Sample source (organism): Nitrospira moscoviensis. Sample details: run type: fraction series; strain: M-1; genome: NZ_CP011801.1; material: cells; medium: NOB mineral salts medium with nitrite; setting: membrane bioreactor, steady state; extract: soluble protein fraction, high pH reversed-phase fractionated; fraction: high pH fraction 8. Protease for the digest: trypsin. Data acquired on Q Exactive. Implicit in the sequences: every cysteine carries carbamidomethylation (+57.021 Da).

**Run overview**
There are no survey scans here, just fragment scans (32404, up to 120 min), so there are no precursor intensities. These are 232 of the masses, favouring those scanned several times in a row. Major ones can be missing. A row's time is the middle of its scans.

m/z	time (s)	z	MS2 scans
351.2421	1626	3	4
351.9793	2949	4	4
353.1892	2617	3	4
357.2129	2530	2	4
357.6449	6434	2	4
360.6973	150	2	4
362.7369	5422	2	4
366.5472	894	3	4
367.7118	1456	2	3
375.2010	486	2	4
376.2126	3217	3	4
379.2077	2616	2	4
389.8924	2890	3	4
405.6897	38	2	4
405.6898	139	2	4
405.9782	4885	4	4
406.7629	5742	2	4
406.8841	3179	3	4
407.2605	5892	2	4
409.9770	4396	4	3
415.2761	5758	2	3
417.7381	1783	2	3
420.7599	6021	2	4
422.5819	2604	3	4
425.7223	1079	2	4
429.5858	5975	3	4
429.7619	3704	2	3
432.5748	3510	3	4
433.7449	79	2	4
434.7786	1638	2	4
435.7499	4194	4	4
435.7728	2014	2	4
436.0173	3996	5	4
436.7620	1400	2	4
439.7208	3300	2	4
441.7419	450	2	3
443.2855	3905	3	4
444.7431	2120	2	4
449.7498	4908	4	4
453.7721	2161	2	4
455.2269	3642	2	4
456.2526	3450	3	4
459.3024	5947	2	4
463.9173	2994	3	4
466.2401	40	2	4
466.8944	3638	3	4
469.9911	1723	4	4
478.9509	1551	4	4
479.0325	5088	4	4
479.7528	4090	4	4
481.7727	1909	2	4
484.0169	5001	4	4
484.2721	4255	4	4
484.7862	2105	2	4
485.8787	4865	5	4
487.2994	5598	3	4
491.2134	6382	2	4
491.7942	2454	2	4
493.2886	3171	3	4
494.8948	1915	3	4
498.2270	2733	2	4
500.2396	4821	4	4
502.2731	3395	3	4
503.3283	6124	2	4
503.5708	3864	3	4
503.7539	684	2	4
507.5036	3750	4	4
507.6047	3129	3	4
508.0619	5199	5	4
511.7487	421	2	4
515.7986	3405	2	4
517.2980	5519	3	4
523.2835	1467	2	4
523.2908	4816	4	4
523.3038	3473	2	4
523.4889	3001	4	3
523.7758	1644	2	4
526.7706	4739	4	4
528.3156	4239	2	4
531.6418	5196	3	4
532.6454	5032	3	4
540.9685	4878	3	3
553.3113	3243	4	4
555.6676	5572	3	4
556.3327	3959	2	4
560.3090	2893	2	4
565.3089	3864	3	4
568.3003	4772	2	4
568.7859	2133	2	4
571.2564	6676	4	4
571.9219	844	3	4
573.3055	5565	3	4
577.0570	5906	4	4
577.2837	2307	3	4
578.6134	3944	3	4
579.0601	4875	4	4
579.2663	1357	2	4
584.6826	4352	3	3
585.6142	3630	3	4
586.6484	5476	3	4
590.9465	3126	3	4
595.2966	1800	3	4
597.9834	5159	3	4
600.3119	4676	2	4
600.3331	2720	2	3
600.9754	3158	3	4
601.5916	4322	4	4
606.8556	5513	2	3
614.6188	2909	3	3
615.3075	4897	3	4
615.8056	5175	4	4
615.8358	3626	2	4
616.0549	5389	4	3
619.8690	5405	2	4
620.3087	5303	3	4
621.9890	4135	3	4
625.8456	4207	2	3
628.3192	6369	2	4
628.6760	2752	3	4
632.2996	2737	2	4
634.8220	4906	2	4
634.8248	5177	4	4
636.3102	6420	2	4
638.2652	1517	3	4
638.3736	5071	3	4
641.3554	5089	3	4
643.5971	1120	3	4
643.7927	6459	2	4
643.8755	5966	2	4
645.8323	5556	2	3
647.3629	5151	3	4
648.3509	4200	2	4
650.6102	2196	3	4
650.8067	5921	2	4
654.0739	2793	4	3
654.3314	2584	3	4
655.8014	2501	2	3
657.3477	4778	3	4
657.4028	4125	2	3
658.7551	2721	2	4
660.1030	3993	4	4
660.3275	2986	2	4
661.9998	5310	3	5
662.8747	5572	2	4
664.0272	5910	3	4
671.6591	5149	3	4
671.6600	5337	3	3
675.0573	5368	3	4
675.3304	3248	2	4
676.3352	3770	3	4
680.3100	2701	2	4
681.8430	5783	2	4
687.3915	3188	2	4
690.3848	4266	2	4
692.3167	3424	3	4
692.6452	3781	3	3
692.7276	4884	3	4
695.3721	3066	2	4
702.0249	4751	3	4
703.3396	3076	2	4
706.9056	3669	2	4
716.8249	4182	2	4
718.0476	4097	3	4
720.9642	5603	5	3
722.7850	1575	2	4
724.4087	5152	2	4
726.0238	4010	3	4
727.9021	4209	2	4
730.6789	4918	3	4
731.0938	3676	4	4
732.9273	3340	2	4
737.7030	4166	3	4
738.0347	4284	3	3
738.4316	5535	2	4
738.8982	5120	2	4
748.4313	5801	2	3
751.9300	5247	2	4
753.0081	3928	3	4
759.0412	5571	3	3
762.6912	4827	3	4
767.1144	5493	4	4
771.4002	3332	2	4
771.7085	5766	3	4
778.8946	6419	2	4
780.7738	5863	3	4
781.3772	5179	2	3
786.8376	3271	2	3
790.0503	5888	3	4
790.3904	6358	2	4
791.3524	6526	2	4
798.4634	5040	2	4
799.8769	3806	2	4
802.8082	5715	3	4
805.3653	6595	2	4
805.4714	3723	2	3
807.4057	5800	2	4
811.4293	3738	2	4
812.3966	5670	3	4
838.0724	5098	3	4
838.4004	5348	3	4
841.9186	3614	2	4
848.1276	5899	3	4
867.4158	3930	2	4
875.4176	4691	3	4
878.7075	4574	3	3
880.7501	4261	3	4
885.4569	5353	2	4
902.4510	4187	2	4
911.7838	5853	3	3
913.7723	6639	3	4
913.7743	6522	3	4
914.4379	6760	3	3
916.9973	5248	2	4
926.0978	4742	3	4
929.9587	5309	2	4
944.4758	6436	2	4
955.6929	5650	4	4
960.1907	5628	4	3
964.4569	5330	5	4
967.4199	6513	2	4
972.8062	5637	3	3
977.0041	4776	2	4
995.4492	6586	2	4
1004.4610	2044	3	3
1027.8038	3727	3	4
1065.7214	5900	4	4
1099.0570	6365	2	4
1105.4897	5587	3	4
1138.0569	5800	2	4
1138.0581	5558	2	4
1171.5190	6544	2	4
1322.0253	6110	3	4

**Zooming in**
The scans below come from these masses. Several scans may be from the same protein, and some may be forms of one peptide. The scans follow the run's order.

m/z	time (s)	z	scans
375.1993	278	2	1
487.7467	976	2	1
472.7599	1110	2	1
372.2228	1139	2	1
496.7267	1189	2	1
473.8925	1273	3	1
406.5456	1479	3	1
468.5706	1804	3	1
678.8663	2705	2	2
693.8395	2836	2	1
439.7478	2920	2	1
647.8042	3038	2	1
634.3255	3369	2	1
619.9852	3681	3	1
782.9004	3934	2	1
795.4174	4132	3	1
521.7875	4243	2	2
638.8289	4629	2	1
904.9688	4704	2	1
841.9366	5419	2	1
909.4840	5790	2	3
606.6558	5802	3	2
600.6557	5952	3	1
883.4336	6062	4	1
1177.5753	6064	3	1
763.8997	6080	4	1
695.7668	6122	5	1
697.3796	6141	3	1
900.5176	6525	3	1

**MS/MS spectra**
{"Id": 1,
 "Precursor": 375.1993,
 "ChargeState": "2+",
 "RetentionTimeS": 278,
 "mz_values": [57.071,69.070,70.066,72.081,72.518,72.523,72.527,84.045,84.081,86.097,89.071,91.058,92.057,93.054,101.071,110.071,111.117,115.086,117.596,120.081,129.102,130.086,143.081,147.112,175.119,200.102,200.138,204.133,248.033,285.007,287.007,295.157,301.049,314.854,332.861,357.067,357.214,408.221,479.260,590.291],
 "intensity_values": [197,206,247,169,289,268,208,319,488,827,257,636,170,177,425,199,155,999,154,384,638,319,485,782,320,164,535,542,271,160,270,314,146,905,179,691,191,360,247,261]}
ID: AAQAGFGK (confidence 0.99)
Protein: Putative Peptidase M20 (NITMOv2_4593, A0A0K2GJ51)
Peak assignments: {"147.112": "y1+", "204.133": "y2+", "408.221": "y4+", "479.260": "y5+", "143.081": "b2+", "129.102": "y1-H2O+", "130.086": "y1-NH3+", "590.291": "y6-NH3+", "115.086": "a2+", "84.045": "Imm-Q-NH3", "84.081": "Imm-K-NH3", "101.071": "Imm-Q", "120.081": "Imm-F"}

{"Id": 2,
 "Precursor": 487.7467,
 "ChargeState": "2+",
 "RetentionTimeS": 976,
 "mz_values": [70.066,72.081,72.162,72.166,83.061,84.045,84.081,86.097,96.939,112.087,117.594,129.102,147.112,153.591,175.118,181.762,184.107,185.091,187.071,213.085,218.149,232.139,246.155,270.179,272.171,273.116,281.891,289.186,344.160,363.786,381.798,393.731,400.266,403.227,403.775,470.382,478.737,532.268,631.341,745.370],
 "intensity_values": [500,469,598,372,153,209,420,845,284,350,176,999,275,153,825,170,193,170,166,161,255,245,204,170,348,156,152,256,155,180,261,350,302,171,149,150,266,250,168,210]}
ID: QTNVELDR (confidence 0.99)
Protein: histidine kinase (NITMOv2_1112, A0A0K2G9B4)
Peak assignments: {"175.118": "y1+", "403.227": "y3+", "532.268": "y4+", "631.341": "y5+", "745.370": "y6+", "344.160": "b3+", "273.116": "y2-NH3+", "213.085": "b2-NH3+", "478.737": "p-H2O++", "72.081": "Imm-V", "84.045": "Imm-E-H2O", "86.097": "Imm-L/I", "112.087": "Imm-R-NH3"}

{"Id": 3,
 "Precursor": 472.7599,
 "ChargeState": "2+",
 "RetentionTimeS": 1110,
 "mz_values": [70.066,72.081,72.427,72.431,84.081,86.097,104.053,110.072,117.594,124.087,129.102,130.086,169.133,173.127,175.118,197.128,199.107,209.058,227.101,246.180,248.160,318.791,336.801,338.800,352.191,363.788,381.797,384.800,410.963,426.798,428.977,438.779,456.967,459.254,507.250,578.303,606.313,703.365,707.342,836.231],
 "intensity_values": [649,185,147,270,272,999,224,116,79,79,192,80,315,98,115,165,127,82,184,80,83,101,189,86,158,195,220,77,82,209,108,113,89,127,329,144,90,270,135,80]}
ID: AGIPVASSSR (confidence 0.90)
Protein: histidine kinase (NITMOv2_1112, A0A0K2G9B4)
Peak assignments: {"175.118": "y1+", "507.250": "y5+", "606.313": "y6+", "703.365": "y7+", "352.191": "y7++", "70.066": "Imm-P", "72.081": "Imm-V", "86.097": "Imm-L/I"}

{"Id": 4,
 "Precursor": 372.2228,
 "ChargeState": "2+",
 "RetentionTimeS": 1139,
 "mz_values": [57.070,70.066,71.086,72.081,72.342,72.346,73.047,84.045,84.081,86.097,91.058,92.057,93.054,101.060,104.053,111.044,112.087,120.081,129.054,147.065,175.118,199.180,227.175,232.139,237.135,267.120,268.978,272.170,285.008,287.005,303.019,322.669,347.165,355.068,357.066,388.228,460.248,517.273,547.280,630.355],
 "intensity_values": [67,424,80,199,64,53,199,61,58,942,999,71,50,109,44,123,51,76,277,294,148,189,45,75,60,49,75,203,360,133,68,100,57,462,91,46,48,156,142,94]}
ID: ILVADGR (confidence 0.99)
Protein: Phospholipase D Active site motif family protein (cls, A0A0K2GBV4)
Peak assignments: {"175.118": "y1+", "232.139": "y2+", "347.165": "y3+", "517.273": "y5+", "630.355": "y6+", "227.175": "b2+", "199.180": "a2+", "72.081": "Imm-V", "86.097": "Imm-L/I", "112.087": "Imm-R-NH3"}

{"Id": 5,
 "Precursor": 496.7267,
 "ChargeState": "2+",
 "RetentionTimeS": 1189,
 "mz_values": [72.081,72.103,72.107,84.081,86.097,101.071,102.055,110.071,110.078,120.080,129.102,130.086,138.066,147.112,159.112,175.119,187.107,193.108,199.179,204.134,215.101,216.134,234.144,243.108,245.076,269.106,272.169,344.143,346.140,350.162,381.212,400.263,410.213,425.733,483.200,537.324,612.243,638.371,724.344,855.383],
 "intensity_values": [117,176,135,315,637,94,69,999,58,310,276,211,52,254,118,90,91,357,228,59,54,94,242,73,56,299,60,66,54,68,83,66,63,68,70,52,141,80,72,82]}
ID: HMVDEFSK (confidence 0.99)
Protein: histidine kinase (NITMOv2_1112, A0A0K2G9B4)
Peak assignments: {"147.112": "y1+", "234.144": "y2+", "381.212": "y3+", "724.344": "y6+", "855.383": "y7+", "269.106": "b2+", "483.200": "b4+", "612.243": "b5+", "129.102": "y1-H2O+", "130.086": "y1-NH3+", "216.134": "y2-H2O+", "350.162": "b3-H2O+", "187.107": "int(VD-CO)", "215.101": "int(VD)", "245.076": "int(DE)", "344.143": "int(VDE)", "346.140": "int(MVD)", "72.081": "Imm-V", "84.081": "Imm-K-NH3", "102.055": "Imm-E", "110.071": "Imm-H", "120.080": "Imm-F"}

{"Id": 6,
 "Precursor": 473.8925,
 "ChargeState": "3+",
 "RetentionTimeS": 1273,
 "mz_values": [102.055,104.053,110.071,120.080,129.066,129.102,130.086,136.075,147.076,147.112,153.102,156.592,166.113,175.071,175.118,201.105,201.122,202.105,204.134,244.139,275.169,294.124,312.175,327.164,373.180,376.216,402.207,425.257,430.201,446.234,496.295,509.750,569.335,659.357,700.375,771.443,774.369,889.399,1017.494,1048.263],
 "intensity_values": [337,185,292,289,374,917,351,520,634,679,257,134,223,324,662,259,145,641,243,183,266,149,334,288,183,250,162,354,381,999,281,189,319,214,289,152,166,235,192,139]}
ID: SSPMKDDYAIHR (confidence 0.99)
Protein: Phospholipase D Active site motif family protein (cls, A0A0K2GBV4)
Peak assignments: {"175.118": "y1+", "312.175": "y2+", "156.592": "y2++", "425.257": "y3+", "496.295": "y4+", "659.357": "y5+", "774.369": "y6+", "889.399": "y7+", "1017.494": "y8+", "175.071": "b2+", "147.076": "a2+", "104.053": "Imm-M", "110.071": "Imm-H", "136.075": "Imm-Y"}

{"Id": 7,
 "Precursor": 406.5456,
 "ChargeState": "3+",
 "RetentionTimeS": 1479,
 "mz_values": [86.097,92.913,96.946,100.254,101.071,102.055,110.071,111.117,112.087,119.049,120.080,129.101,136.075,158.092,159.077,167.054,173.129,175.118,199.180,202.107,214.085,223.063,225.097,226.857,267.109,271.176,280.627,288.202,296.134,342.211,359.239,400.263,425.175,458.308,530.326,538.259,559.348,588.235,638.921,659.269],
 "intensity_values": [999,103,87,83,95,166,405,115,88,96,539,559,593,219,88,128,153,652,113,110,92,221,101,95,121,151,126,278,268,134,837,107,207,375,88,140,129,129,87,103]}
ID: ASHEYATVALR (confidence 0.99)
Protein: Peptidase M24 (NITMOv2_0188, A0A0K2G6Q5)
Peak assignments: {"175.118": "y1+", "288.202": "y2+", "359.239": "y3+", "458.308": "y4+", "559.348": "y5+", "159.077": "b2+", "296.134": "b3+", "425.175": "b4+", "588.235": "b5+", "659.269": "b6+", "158.092": "y1-NH3+", "271.176": "y2-NH3+", "342.211": "y3-NH3+", "225.097": "int(SH)", "267.109": "int(HE)", "86.097": "Imm-L/I", "102.055": "Imm-E", "110.071": "Imm-H", "112.087": "Imm-R-NH3", "136.075": "Imm-Y"}

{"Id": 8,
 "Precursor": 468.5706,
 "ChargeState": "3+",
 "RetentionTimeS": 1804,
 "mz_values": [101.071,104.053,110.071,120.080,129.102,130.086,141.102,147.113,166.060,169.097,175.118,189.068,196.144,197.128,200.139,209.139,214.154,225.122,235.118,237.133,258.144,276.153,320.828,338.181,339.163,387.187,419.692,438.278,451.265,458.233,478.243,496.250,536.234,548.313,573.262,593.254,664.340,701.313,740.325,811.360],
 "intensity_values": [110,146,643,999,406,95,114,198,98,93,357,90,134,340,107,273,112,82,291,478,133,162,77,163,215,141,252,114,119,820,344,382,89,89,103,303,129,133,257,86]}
ID: QLNLPHQDPADR (confidence 0.90)
Protein: PIN domain-containing protein (NITMOv2_4423, A0A0K2GIK8)
Peak assignments: {"175.118": "y1+", "458.233": "y4+", "573.262": "y5+", "701.313": "y6+", "419.692": "y7++", "225.122": "b2-NH3+", "338.181": "b3-H2O+", "339.163": "b3-NH3+", "451.265": "b4-H2O+", "548.313": "b5-H2O+", "101.071": "a1+", "214.154": "a2+", "110.071": "Imm-H"}
Likely interfering peptide: HVTASPAFGMEEK (3+, m/z 468.56): y1+ 147.113, b2+ 237.133, y2+ 276.153, b5+ 496.250, y4+ 536.234, y5+ 593.254, b7+ 664.340, y6+ 740.325, y7+ 811.360

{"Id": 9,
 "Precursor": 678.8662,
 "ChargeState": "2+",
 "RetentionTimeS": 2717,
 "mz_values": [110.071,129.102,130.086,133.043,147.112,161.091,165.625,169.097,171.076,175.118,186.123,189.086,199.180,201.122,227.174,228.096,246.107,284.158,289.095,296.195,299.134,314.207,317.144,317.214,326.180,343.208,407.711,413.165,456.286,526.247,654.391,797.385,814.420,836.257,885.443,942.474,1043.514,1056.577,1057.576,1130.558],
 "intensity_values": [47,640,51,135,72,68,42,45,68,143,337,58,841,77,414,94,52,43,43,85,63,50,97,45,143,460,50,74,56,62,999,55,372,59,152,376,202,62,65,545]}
ID: LLSTGACPTLPAR (confidence 0.99)
Protein: PIN domain-containing protein (NITMOv2_4423, A0A0K2GIK8)
Peak assignments: {"175.118": "y1+", "343.208": "y3+", "456.286": "y4+", "654.391": "y6+", "814.420": "y7+", "407.711": "y7++", "942.474": "y9+", "1043.514": "y10+", "1130.558": "y11+", "227.174": "b2+", "314.207": "b3+", "326.180": "y3-NH3+", "797.385": "y7-NH3+", "296.195": "b3-H2O+", "199.180": "a2+", "161.091": "int(ST-CO)", "169.097": "int(PA)", "171.076": "int(ST-H2O)", "189.086": "int(ST)", "201.122": "int(LS)", "228.096": "int(STG-H2O)", "246.107": "int(STG)", "289.095": "int(GAC)", "317.144": "int(STGA)", "133.043": "Imm-C(cam)"}

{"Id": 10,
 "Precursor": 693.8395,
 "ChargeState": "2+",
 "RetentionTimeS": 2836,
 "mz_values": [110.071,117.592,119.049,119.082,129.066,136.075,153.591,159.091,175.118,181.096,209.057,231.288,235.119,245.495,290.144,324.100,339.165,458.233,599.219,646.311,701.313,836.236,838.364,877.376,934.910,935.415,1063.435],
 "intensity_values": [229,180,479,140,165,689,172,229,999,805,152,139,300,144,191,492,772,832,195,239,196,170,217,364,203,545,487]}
Relative to scan 8, the neutral mass is about 17.03 Da lighter. Shared peaks include that scan's y1+, y4+ and y6+.
ID: [Gln->pyro-Glu]-QLNLPHQDPADR (confidence 0.99)
Protein: PIN domain-containing protein (NITMOv2_4423, A0A0K2GIK8)
Peak assignments: {"175.118": "y1+", "290.144": "y2+", "458.233": "y4+", "701.313": "y6+", "838.364": "y7+", "935.415": "y8+", "339.165": "b3+", "235.119": "int(PH)", "110.071": "Imm-H"}

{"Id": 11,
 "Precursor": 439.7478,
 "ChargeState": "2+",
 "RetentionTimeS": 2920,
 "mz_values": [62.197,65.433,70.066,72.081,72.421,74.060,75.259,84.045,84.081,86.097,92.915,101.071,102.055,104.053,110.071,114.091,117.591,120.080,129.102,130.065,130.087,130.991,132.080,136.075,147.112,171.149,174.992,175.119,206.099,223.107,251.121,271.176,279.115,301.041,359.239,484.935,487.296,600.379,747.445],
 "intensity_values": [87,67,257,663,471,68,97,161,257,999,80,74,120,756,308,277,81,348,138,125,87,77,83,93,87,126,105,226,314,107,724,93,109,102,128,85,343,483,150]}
ID: MFLQAIR (confidence 0.99)
Protein: Phospholipase D Active site motif family protein (cls, A0A0K2GBV4)
Peak assignments: {"175.119": "y1+", "359.239": "y3+", "487.296": "y4+", "600.379": "y5+", "747.445": "y6+", "279.115": "b2+", "271.176": "y2-NH3+", "251.121": "a2+", "84.045": "Imm-Q-NH3", "86.097": "Imm-L/I", "101.071": "Imm-Q", "104.053": "Imm-M", "120.080": "Imm-F"}

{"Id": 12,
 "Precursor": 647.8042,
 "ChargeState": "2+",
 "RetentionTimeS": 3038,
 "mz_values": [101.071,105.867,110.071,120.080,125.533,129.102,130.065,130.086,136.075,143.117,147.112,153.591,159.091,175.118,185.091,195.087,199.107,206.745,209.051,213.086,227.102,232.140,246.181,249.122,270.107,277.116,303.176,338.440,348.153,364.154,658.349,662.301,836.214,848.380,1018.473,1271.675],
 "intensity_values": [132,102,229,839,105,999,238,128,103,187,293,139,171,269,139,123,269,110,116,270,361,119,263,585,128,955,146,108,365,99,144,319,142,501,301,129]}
ID: FEAVWTEEQR (confidence 0.99)
Protein: Peptidase M24 (NITMOv2_0188, A0A0K2G6Q5)
Peak assignments: {"175.118": "y1+", "303.176": "y2+", "662.301": "y5+", "848.380": "y6+", "1018.473": "y8+", "277.116": "b2+", "348.153": "b3+", "249.122": "a2+", "101.071": "Imm-Q", "120.080": "Imm-F", "159.091": "Imm-W"}

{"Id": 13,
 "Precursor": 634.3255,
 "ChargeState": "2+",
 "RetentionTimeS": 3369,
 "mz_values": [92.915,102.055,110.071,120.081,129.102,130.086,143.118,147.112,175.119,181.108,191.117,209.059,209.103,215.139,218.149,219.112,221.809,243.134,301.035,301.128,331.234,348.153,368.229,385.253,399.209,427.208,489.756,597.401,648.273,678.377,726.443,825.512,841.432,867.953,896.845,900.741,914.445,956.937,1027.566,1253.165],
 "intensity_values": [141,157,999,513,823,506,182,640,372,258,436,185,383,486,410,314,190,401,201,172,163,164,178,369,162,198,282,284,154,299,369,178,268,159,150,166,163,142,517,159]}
ID: AFAHYFAELAK (confidence 0.99)
Protein: Putative Peptidase M20 (NITMOv2_4593, A0A0K2GJ51)
Peak assignments: {"147.112": "y1+", "218.149": "y2+", "331.234": "y3+", "678.377": "y6+", "841.432": "y7+", "489.756": "y8++", "219.112": "b2+", "427.208": "b4+", "129.102": "y1-H2O+", "130.086": "y1-NH3+", "191.117": "a2+", "181.108": "int(AH-CO)", "209.103": "int(AH)", "215.139": "int(EL-CO)", "243.134": "int(EL)", "301.128": "int(HY)", "348.153": "int(FAE)", "102.055": "Imm-E", "110.071": "Imm-H", "120.081": "Imm-F"}

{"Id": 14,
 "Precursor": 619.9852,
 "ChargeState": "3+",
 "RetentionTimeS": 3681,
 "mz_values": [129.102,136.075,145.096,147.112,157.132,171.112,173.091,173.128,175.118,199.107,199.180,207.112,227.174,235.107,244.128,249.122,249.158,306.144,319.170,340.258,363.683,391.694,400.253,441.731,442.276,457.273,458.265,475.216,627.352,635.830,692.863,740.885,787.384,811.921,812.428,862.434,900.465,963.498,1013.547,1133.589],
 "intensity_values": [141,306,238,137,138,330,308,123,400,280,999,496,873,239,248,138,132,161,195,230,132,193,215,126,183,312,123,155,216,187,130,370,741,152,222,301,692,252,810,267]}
ID: PTFEIHGLTGGYQGPGVK (confidence 0.99)
Protein: Putative Peptidase M20 (NITMOv2_4593, A0A0K2GJ51)
Peak assignments: {"147.112": "y1+", "400.253": "y4+", "457.273": "y5+", "862.434": "y9+", "1133.589": "y12+", "635.830": "y13++", "199.107": "b2+", "475.216": "b4+", "391.694": "b7++", "129.102": "y1-H2O+", "171.112": "a2+", "136.075": "Imm-Y"}

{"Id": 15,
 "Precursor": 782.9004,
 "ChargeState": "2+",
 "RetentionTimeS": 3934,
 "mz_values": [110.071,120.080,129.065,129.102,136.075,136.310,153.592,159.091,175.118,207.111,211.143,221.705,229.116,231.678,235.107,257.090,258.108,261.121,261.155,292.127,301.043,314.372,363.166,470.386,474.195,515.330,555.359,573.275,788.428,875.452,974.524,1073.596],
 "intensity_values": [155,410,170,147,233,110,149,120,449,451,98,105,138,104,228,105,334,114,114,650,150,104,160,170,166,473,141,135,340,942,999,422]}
ID: SFGAEVVSSADLVQR (confidence 0.99)
Protein: Peptidase M24 (NITMOv2_0188, A0A0K2G6Q5)
Peak assignments: {"175.118": "y1+", "515.330": "y4+", "788.428": "y7+", "875.452": "y8+", "974.524": "y9+", "1073.596": "y10+", "235.107": "b2+", "292.127": "b3+", "363.166": "b4+", "474.195": "b5-H2O+", "573.275": "b6-H2O+", "207.111": "a2+", "129.065": "int(GA)", "229.116": "int(EV)", "258.108": "int(GAE)", "120.080": "Imm-F"}

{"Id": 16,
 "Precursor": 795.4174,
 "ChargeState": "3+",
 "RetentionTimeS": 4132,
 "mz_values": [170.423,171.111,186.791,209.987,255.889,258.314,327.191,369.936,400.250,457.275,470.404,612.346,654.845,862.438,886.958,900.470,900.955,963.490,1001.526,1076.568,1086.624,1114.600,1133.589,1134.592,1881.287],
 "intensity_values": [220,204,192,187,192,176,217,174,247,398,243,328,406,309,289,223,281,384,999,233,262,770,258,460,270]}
Relative to scan 14, this peptide measures about 526.30 Da heavier. Recurring here: that scan's y4+, y5+, y9+ and y12+. Moved by the same mass, divided by the ion's charge: that scan's b4+ to 1001.526 (b8+ here), b7++ to 654.845 (b11++ here).
ID: IWARPTFEIHGLTGGYQGPGVK (confidence 0.90)
Protein: Putative Peptidase M20 (NITMOv2_4593, A0A0K2GJ51)
Peak assignments: {"400.250": "y4+", "457.275": "y5+", "862.438": "y9+", "963.490": "y10+", "1076.568": "y11+", "1133.589": "y12+", "1001.526": "b8+", "1114.600": "b9+", "654.845": "b11++", "900.470": "b16++", "171.111": "int(GL)"}

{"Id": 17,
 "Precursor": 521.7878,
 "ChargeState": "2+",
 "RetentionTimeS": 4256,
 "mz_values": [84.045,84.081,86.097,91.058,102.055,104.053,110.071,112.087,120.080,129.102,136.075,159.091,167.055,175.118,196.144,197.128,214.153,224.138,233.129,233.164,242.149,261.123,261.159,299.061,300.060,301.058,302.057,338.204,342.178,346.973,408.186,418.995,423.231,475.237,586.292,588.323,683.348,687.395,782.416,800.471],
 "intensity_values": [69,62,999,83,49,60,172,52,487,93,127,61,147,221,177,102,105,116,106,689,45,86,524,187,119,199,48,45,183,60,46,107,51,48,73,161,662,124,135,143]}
ID: LFVPYFTR (confidence 0.99)
Protein: histidine kinase (NITMOv2_1112, A0A0K2G9B4)
Peak assignments: {"175.118": "y1+", "423.231": "y3+", "586.292": "y4+", "683.348": "y5+", "342.178": "y5++", "782.416": "y6+", "261.159": "b2+", "233.164": "a2+", "197.128": "int(VP)", "233.129": "int(PY-CO)", "261.123": "int(PY)", "86.097": "Imm-L/I", "112.087": "Imm-R-NH3", "120.080": "Imm-F", "136.075": "Imm-Y"}

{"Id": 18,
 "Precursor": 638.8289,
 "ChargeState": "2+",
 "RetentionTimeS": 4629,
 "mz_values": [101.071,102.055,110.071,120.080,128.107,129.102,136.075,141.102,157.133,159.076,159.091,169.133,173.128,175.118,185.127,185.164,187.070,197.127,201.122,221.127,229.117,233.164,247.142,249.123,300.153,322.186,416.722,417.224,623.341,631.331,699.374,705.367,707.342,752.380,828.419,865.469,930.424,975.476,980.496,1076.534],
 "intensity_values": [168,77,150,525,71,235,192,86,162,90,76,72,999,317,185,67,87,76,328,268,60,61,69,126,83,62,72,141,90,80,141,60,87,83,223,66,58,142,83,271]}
ID: TVTFETYIFR (confidence 0.99)
Protein: Phospholipase D Active site motif family protein (cls, A0A0K2GBV4)
Peak assignments: {"175.118": "y1+", "322.186": "y2+", "699.374": "y5+", "828.419": "y6+", "975.476": "y7+", "1076.534": "y8+", "201.122": "b2+", "173.128": "a2+", "221.127": "int(TF-CO)", "249.123": "int(TF)", "102.055": "Imm-E", "120.080": "Imm-F", "136.075": "Imm-Y"}

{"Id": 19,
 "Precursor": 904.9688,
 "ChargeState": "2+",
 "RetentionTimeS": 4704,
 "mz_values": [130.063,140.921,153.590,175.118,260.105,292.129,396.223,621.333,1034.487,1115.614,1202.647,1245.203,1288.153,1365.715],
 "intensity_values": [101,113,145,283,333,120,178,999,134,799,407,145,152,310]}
ID: IAMQYSPLNAVPYVSR (confidence 0.90)
Protein: Peptidase M24 (NITMOv2_0188, A0A0K2G6Q5)
Peak assignments: {"175.118": "y1+", "621.333": "y5+", "1115.614": "y10+", "1202.647": "y11+", "1365.715": "y12+", "260.105": "int(MQ)", "292.129": "int(QY)", "396.223": "int(PLNA)"}

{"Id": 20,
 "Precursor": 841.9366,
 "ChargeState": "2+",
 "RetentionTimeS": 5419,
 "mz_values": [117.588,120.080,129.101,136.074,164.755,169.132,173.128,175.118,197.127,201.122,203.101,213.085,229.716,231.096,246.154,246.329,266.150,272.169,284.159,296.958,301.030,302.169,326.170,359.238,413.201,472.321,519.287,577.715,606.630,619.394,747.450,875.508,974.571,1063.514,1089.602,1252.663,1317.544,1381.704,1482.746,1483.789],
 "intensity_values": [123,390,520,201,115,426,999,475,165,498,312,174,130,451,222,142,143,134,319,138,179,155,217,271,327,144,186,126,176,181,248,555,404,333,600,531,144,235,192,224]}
ID: SLTEYDVQQFILAR (confidence 0.99)
Protein: Peptidase M24 (NITMOv2_0188, A0A0K2G6Q5)
Peak assignments: {"175.118": "y1+", "246.154": "y2+", "359.238": "y3+", "472.321": "y4+", "619.394": "y5+", "747.450": "y6+", "875.508": "y7+", "974.571": "y8+", "1089.602": "y9+", "1252.663": "y10+", "1381.704": "y11+", "1482.746": "y12+", "201.122": "b2+", "302.169": "b3+", "284.159": "b3-H2O+", "413.201": "b4-H2O+", "173.128": "a2+", "203.101": "int(TE-CO)", "213.085": "int(TE-H2O)", "231.096": "int(TE)", "120.080": "Imm-F", "136.074": "Imm-Y"}

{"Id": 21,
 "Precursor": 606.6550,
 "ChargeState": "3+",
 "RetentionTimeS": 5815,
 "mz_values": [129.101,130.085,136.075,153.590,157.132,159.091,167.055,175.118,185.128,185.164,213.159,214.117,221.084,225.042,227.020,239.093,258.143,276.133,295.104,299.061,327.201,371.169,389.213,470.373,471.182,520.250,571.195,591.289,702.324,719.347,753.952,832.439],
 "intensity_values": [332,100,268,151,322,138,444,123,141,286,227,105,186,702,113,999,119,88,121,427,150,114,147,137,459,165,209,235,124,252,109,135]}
ID: VLVNLFDNAIQAMNQK (confidence 0.90)
Protein: histidine kinase (NITMOv2_1112, A0A0K2G9B4)
Peak assignments: {"389.213": "y3+", "520.250": "y4+", "591.289": "y5+", "719.347": "y6+", "213.159": "b2+", "129.101": "y1-H2O+", "130.085": "y1-NH3+", "258.143": "y2-NH3+", "702.324": "y6-NH3+", "185.164": "a2+", "327.201": "int(LVN)"}

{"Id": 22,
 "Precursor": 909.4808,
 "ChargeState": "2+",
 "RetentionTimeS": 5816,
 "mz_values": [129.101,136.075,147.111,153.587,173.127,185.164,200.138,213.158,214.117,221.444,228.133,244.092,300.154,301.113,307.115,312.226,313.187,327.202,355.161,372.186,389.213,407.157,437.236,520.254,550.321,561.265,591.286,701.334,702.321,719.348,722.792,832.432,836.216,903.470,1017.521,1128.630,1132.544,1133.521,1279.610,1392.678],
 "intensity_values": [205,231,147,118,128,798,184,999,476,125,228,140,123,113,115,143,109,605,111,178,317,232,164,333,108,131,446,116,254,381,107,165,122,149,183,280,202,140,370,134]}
Same neutral mass as scan 21, in a different charge state and at about the same time. The peaks in common include scan 21's b2+, y3+, y4+, y5+ and y6+.
ID: VLVNLFDNAIQAMNQK (confidence 0.99)
Protein: histidine kinase (NITMOv2_1112, A0A0K2G9B4)
Peak assignments: {"147.111": "y1+", "389.213": "y3+", "520.254": "y4+", "591.286": "y5+", "719.348": "y6+", "832.432": "y7+", "903.470": "y8+", "1017.521": "y9+", "1132.544": "y10+", "1279.610": "y11+", "1392.678": "y12+", "213.158": "b2+", "312.226": "b3+", "129.101": "y1-H2O+", "372.186": "y3-NH3+", "702.321": "y6-NH3+", "185.164": "a2+", "200.138": "int(NL-CO)", "214.117": "int(VN)", "228.133": "int(NL)", "301.113": "int(DNA)", "313.187": "int(AIQ)", "327.202": "int(LVN)"}

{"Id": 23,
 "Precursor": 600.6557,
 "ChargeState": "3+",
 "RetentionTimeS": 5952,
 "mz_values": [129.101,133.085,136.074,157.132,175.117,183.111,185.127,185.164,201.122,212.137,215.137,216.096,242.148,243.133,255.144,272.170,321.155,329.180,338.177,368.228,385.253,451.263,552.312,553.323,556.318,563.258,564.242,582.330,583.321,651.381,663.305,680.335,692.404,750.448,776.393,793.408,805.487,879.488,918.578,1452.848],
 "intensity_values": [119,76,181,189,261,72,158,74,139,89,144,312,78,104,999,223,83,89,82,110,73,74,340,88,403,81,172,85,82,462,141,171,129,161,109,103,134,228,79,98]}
ID: QSLHDVIQEVVTLYR (confidence 0.99)
Protein: histidine kinase (NITMOv2_1112, A0A0K2G9B4)
Peak assignments: {"175.117": "y1+", "338.177": "y2+", "451.263": "y3+", "552.312": "y4+", "651.381": "y5+", "750.448": "y6+", "879.488": "y7+", "216.096": "b2+", "329.180": "b3+", "680.335": "b6+", "793.408": "b7+", "321.155": "y2-NH3+", "563.258": "b5-H2O+", "564.242": "b5-NH3+", "663.305": "b6-NH3+", "776.393": "b7-NH3+", "183.111": "int(SL-H2O)", "201.122": "int(SL)", "215.137": "int(TL)", "242.148": "int(IQ)", "136.074": "Imm-Y"}

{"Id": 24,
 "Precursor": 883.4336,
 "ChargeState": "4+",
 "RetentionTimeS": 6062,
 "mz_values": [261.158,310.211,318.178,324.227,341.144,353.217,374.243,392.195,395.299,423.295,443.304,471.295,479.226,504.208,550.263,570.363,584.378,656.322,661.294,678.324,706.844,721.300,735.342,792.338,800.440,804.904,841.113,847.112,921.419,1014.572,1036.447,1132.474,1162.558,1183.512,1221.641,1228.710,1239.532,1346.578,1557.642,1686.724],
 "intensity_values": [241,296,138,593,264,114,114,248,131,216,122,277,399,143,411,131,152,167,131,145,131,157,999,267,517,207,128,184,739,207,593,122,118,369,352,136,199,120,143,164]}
ID: VPILFLGLSLPEHGYHAPNEYFDWGQASGGMK (confidence 0.90)
Protein: Putative Peptidase M20 (NITMOv2_4593, A0A0K2GJ51)
Peak assignments: {"392.195": "y4+", "479.226": "y5+", "550.263": "y6+", "678.324": "y7+", "735.342": "y8+", "921.419": "y9+", "1036.447": "y10+", "1183.512": "y11+", "1346.578": "y12+", "1686.724": "y15+", "1239.532": "y22++", "310.211": "b3+", "423.295": "b4+", "570.363": "b5+", "661.294": "y7-NH3+", "395.299": "a4+", "261.158": "int(LF)", "318.178": "int(FLG)", "324.227": "int(PIL)", "341.144": "int(PNE)", "374.243": "int(ILF)", "471.295": "int(PILF)", "504.208": "int(PNEY)", "584.378": "int(PILFL)", "721.300": "int(PEHGYH)"}

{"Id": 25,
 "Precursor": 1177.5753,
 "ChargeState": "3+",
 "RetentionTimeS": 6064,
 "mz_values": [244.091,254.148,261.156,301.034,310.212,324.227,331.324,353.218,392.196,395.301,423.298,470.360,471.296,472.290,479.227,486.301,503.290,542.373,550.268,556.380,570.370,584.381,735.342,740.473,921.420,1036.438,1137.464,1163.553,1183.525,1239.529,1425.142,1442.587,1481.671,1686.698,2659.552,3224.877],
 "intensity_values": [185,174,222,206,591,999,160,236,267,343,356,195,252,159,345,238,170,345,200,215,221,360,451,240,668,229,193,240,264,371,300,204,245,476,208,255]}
The same neutral mass as scan 24, at another charge and at about the same time. The peaks in common include that scan's y5+, y6+, y8+, y9+, y10+, y11+, y15+ and y22++.
ID: VPILFLGLSLPEHGYHAPNEYFDWGQASGGMK (confidence 0.90)
Protein: Putative Peptidase M20 (NITMOv2_4593, A0A0K2GJ51)
Peak assignments: {"392.196": "y4+", "479.227": "y5+", "550.268": "y6+", "735.342": "y8+", "921.420": "y9+", "1036.438": "y10+", "1183.525": "y11+", "1686.698": "y15+", "1239.529": "y22++", "310.212": "b3+", "423.298": "b4+", "570.370": "b5+", "740.473": "b7+", "395.301": "a4+", "542.373": "a5+", "244.091": "int(NE)", "324.227": "int(PIL)", "471.296": "int(PILF)", "584.381": "int(PILFL)"}

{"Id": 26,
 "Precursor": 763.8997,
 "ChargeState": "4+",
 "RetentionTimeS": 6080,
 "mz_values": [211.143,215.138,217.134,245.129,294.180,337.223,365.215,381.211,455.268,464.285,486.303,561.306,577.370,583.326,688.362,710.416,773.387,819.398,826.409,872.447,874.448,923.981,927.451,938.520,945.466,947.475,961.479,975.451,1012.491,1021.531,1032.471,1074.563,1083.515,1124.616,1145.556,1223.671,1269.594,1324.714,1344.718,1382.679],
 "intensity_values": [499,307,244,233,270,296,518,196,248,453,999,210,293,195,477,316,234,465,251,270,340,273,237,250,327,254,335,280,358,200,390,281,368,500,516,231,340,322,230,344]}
ID: AVFAEDRNELWVSPITVWEVHLLAEK picked at isotope +1 (confidence 0.90)
Protein: PIN domain-containing protein (NITMOv2_4423, A0A0K2GIK8)
Peak assignments: {"710.416": "y6+", "938.520": "y8+", "1124.616": "y9+", "1223.671": "y10+", "1324.714": "y11+", "1032.471": "b9+", "1145.556": "b10+"}

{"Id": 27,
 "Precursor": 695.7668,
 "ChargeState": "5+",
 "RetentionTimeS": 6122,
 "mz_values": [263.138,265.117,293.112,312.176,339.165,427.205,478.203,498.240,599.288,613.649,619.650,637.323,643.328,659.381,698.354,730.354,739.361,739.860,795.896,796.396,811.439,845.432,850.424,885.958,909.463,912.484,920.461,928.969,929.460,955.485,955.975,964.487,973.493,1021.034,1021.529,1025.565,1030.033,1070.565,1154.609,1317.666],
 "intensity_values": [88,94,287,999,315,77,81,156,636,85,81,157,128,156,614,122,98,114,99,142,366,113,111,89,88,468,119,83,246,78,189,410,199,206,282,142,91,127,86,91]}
ID: QLNLPHQDPADRFLAASAIVYELTLVTADHR (confidence 0.90)
Protein: PIN domain-containing protein (NITMOv2_4423, A0A0K2GIK8)
Peak assignments: {"312.176": "y2+", "427.205": "y3+", "498.240": "y4+", "599.288": "y5+", "698.354": "y6+", "811.439": "y7+", "912.484": "y8+", "1025.565": "y9+", "1154.609": "y10+", "1317.666": "y11+", "973.493": "b18++", "1030.033": "b19++", "339.165": "b3-NH3+", "850.424": "b15-NH3++", "928.969": "b17-H2O++", "964.487": "b18-H2O++", "1021.034": "b19-H2O++", "1021.529": "b19-NH3++", "1070.565": "b20-H2O++", "263.138": "int(VY)", "265.117": "int(YE-CO)", "293.112": "int(YE)", "478.203": "int(PHQD)"}

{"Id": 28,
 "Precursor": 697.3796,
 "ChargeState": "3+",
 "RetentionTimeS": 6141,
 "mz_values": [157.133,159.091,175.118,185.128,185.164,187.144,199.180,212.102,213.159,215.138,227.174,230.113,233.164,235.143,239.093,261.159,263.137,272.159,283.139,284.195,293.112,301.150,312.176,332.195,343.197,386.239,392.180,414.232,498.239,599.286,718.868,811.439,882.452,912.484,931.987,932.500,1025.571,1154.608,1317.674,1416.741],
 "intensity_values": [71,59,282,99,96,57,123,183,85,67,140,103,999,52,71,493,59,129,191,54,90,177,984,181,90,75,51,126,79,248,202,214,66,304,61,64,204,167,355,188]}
Relative to scan 27, the neutral mass is about 1384.68 Da lighter. The peaks in common include that scan's y2+, y4+, y5+, y7+, y8+, y9+, y10+ and y11+.
ID: FLAASAIVYELTLVTADHR (confidence 0.99)
Protein: PIN domain-containing protein (NITMOv2_4423, A0A0K2GIK8)
Peak assignments: {"175.118": "y1+", "312.176": "y2+", "498.239": "y4+", "599.286": "y5+", "811.439": "y7+", "912.484": "y8+", "1025.571": "y9+", "1154.608": "y10+", "1317.674": "y11+", "1416.741": "y12+", "261.159": "b2+", "332.195": "b3+", "233.164": "a2+", "157.133": "int(LA-CO)", "185.128": "int(LA)", "185.164": "int(IV-CO)", "187.144": "int(LT-CO)", "212.102": "int(AAS-H2O)", "213.159": "int(IV)", "215.138": "int(LT)", "230.113": "int(AAS)", "235.143": "int(VY-CO)", "263.137": "int(VY)", "272.159": "int(SAI)", "284.195": "int(AIV)", "293.112": "int(YE)", "301.150": "int(AASA)", "343.197": "int(LAAS)", "392.180": "int(VYE)"}

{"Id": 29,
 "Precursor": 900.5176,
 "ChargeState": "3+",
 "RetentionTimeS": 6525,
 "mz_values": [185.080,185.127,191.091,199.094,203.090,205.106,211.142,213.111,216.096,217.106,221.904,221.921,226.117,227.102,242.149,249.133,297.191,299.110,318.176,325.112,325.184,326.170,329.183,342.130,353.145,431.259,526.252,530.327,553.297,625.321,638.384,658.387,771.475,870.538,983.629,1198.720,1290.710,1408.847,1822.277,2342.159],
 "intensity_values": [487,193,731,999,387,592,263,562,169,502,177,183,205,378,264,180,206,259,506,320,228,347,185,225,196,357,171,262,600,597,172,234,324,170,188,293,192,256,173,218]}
ID: ALDPEVPAGVLDLPISQLVLQVINGK picked at isotope +1 (confidence 0.90)
Protein: histidine kinase (NITMOv2_1112, A0A0K2G9B4)
Peak assignments: {"318.176": "y3+", "431.259": "y4+", "530.327": "y5+", "658.387": "y6+", "771.475": "y7+", "870.538": "y8+", "983.629": "y9+", "1198.720": "y11+", "1408.847": "y13+", "185.127": "b2+", "526.252": "b5+", "625.321": "b6+", "1290.710": "b13+", "226.117": "int(PAG)", "325.184": "int(VPAG)", "326.170": "int(LDP)", "329.183": "int(ISQ)", "342.130": "int(DPE)", "553.297": "int(PAGVLD)", "638.384": "int(PISQLV)"}

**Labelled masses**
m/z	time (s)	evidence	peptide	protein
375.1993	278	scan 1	AAQAGFGK	Putative Peptidase M20 (A0A0K2GJ51)
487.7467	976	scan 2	QTNVELDR	histidine kinase (A0A0K2G9B4)
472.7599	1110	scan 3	AGIPVASSSR	histidine kinase (A0A0K2G9B4)
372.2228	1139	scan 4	ILVADGR	cls
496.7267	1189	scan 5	HMVDEFSK	histidine kinase (A0A0K2G9B4)
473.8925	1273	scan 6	SSPMKDDYAIHR	cls
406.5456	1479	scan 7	ASHEYATVALR	Peptidase M24 (A0A0K2G6Q5)
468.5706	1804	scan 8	QLNLPHQDPADR	PIN domain-containing protein (A0A0K2GIK8)
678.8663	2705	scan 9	LLSTGACPTLPAR	PIN domain-containing protein (A0A0K2GIK8)
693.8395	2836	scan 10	[Gln->pyro-Glu]-QLNLPHQDPADR	PIN domain-containing protein (A0A0K2GIK8)
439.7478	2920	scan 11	MFLQAIR	cls
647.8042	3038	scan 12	FEAVWTEEQR	Peptidase M24 (A0A0K2G6Q5)
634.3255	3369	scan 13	AFAHYFAELAK	Putative Peptidase M20 (A0A0K2GJ51)
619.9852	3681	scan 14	PTFEIHGLTGGYQGPGVK	Putative Peptidase M20 (A0A0K2GJ51)
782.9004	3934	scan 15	SFGAEVVSSADLVQR	Peptidase M24 (A0A0K2G6Q5)
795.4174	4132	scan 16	IWARPTFEIHGLTGGYQGPGVK	Putative Peptidase M20 (A0A0K2GJ51)
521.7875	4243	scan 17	LFVPYFTR	histidine kinase (A0A0K2G9B4)
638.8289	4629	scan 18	TVTFETYIFR	cls
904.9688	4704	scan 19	IAMQYSPLNAVPYVSR	Peptidase M24 (A0A0K2G6Q5)
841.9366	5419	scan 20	SLTEYDVQQFILAR	Peptidase M24 (A0A0K2G6Q5)
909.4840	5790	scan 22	VLVNLFDNAIQAMNQK	histidine kinase (A0A0K2G9B4)
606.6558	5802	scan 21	VLVNLFDNAIQAMNQK	histidine kinase (A0A0K2G9B4)
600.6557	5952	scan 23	QSLHDVIQEVVTLYR	histidine kinase (A0A0K2G9B4)
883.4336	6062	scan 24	VPILFLGLSLPEHGYHAPNEYFDWGQASGGMK	Putative Peptidase M20 (A0A0K2GJ51)
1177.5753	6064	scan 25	VPILFLGLSLPEHGYHAPNEYFDWGQASGGMK	Putative Peptidase M20 (A0A0K2GJ51)
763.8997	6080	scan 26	AVFAEDRNELWVSPITVWEVHLLAEK picked at isotope +1	PIN domain-containing protein (A0A0K2GIK8)
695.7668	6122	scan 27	QLNLPHQDPADRFLAASAIVYELTLVTADHR	PIN domain-containing protein (A0A0K2GIK8)
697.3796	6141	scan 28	FLAASAIVYELTLVTADHR	PIN domain-containing protein (A0A0K2GIK8)
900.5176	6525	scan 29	ALDPEVPAGVLDLPISQLVLQVINGK picked at isotope +1	histidine kinase (A0A0K2G9B4)

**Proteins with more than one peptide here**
- Scans 1, 13, 14, 16, 24 and 25: 5 peptides of Putative Peptidase M20 (NITMOv2_4593, A0A0K2GJ51). These scans cover residues 293-314, 379-386 and 409-451 of its 455 residues.
- Scans 2, 3, 5, 17, 21, 22, 23 and 29: 7 peptides of histidine kinase (NITMOv2_1112, A0A0K2G9B4). These scans cover residues 236-261, 278-287, 420-427, 609-616, 628-642, 671-686 and 721-728 of its 769 residues.
- Scans 4, 6, 11 and 18: 4 peptides of Phospholipase D Active site motif family protein (cls, A0A0K2GBV4). These scans cover residues 93-102, 174-180 and 259-277 of its 436 residues.
- Scans 7, 12, 15, 19 and 20: 5 peptides of Peptidase M24 (NITMOv2_0188, A0A0K2G6Q5). These scans cover residues 109-124, 135-170 and 189-202 of its 403 residues.
- Scans 8, 9, 10, 26, 27 and 28: 5 peptides of PIN domain-containing protein (NITMOv2_4423, A0A0K2GIK8). These scans cover residues 26-51 and 88-131 of its 131 residues.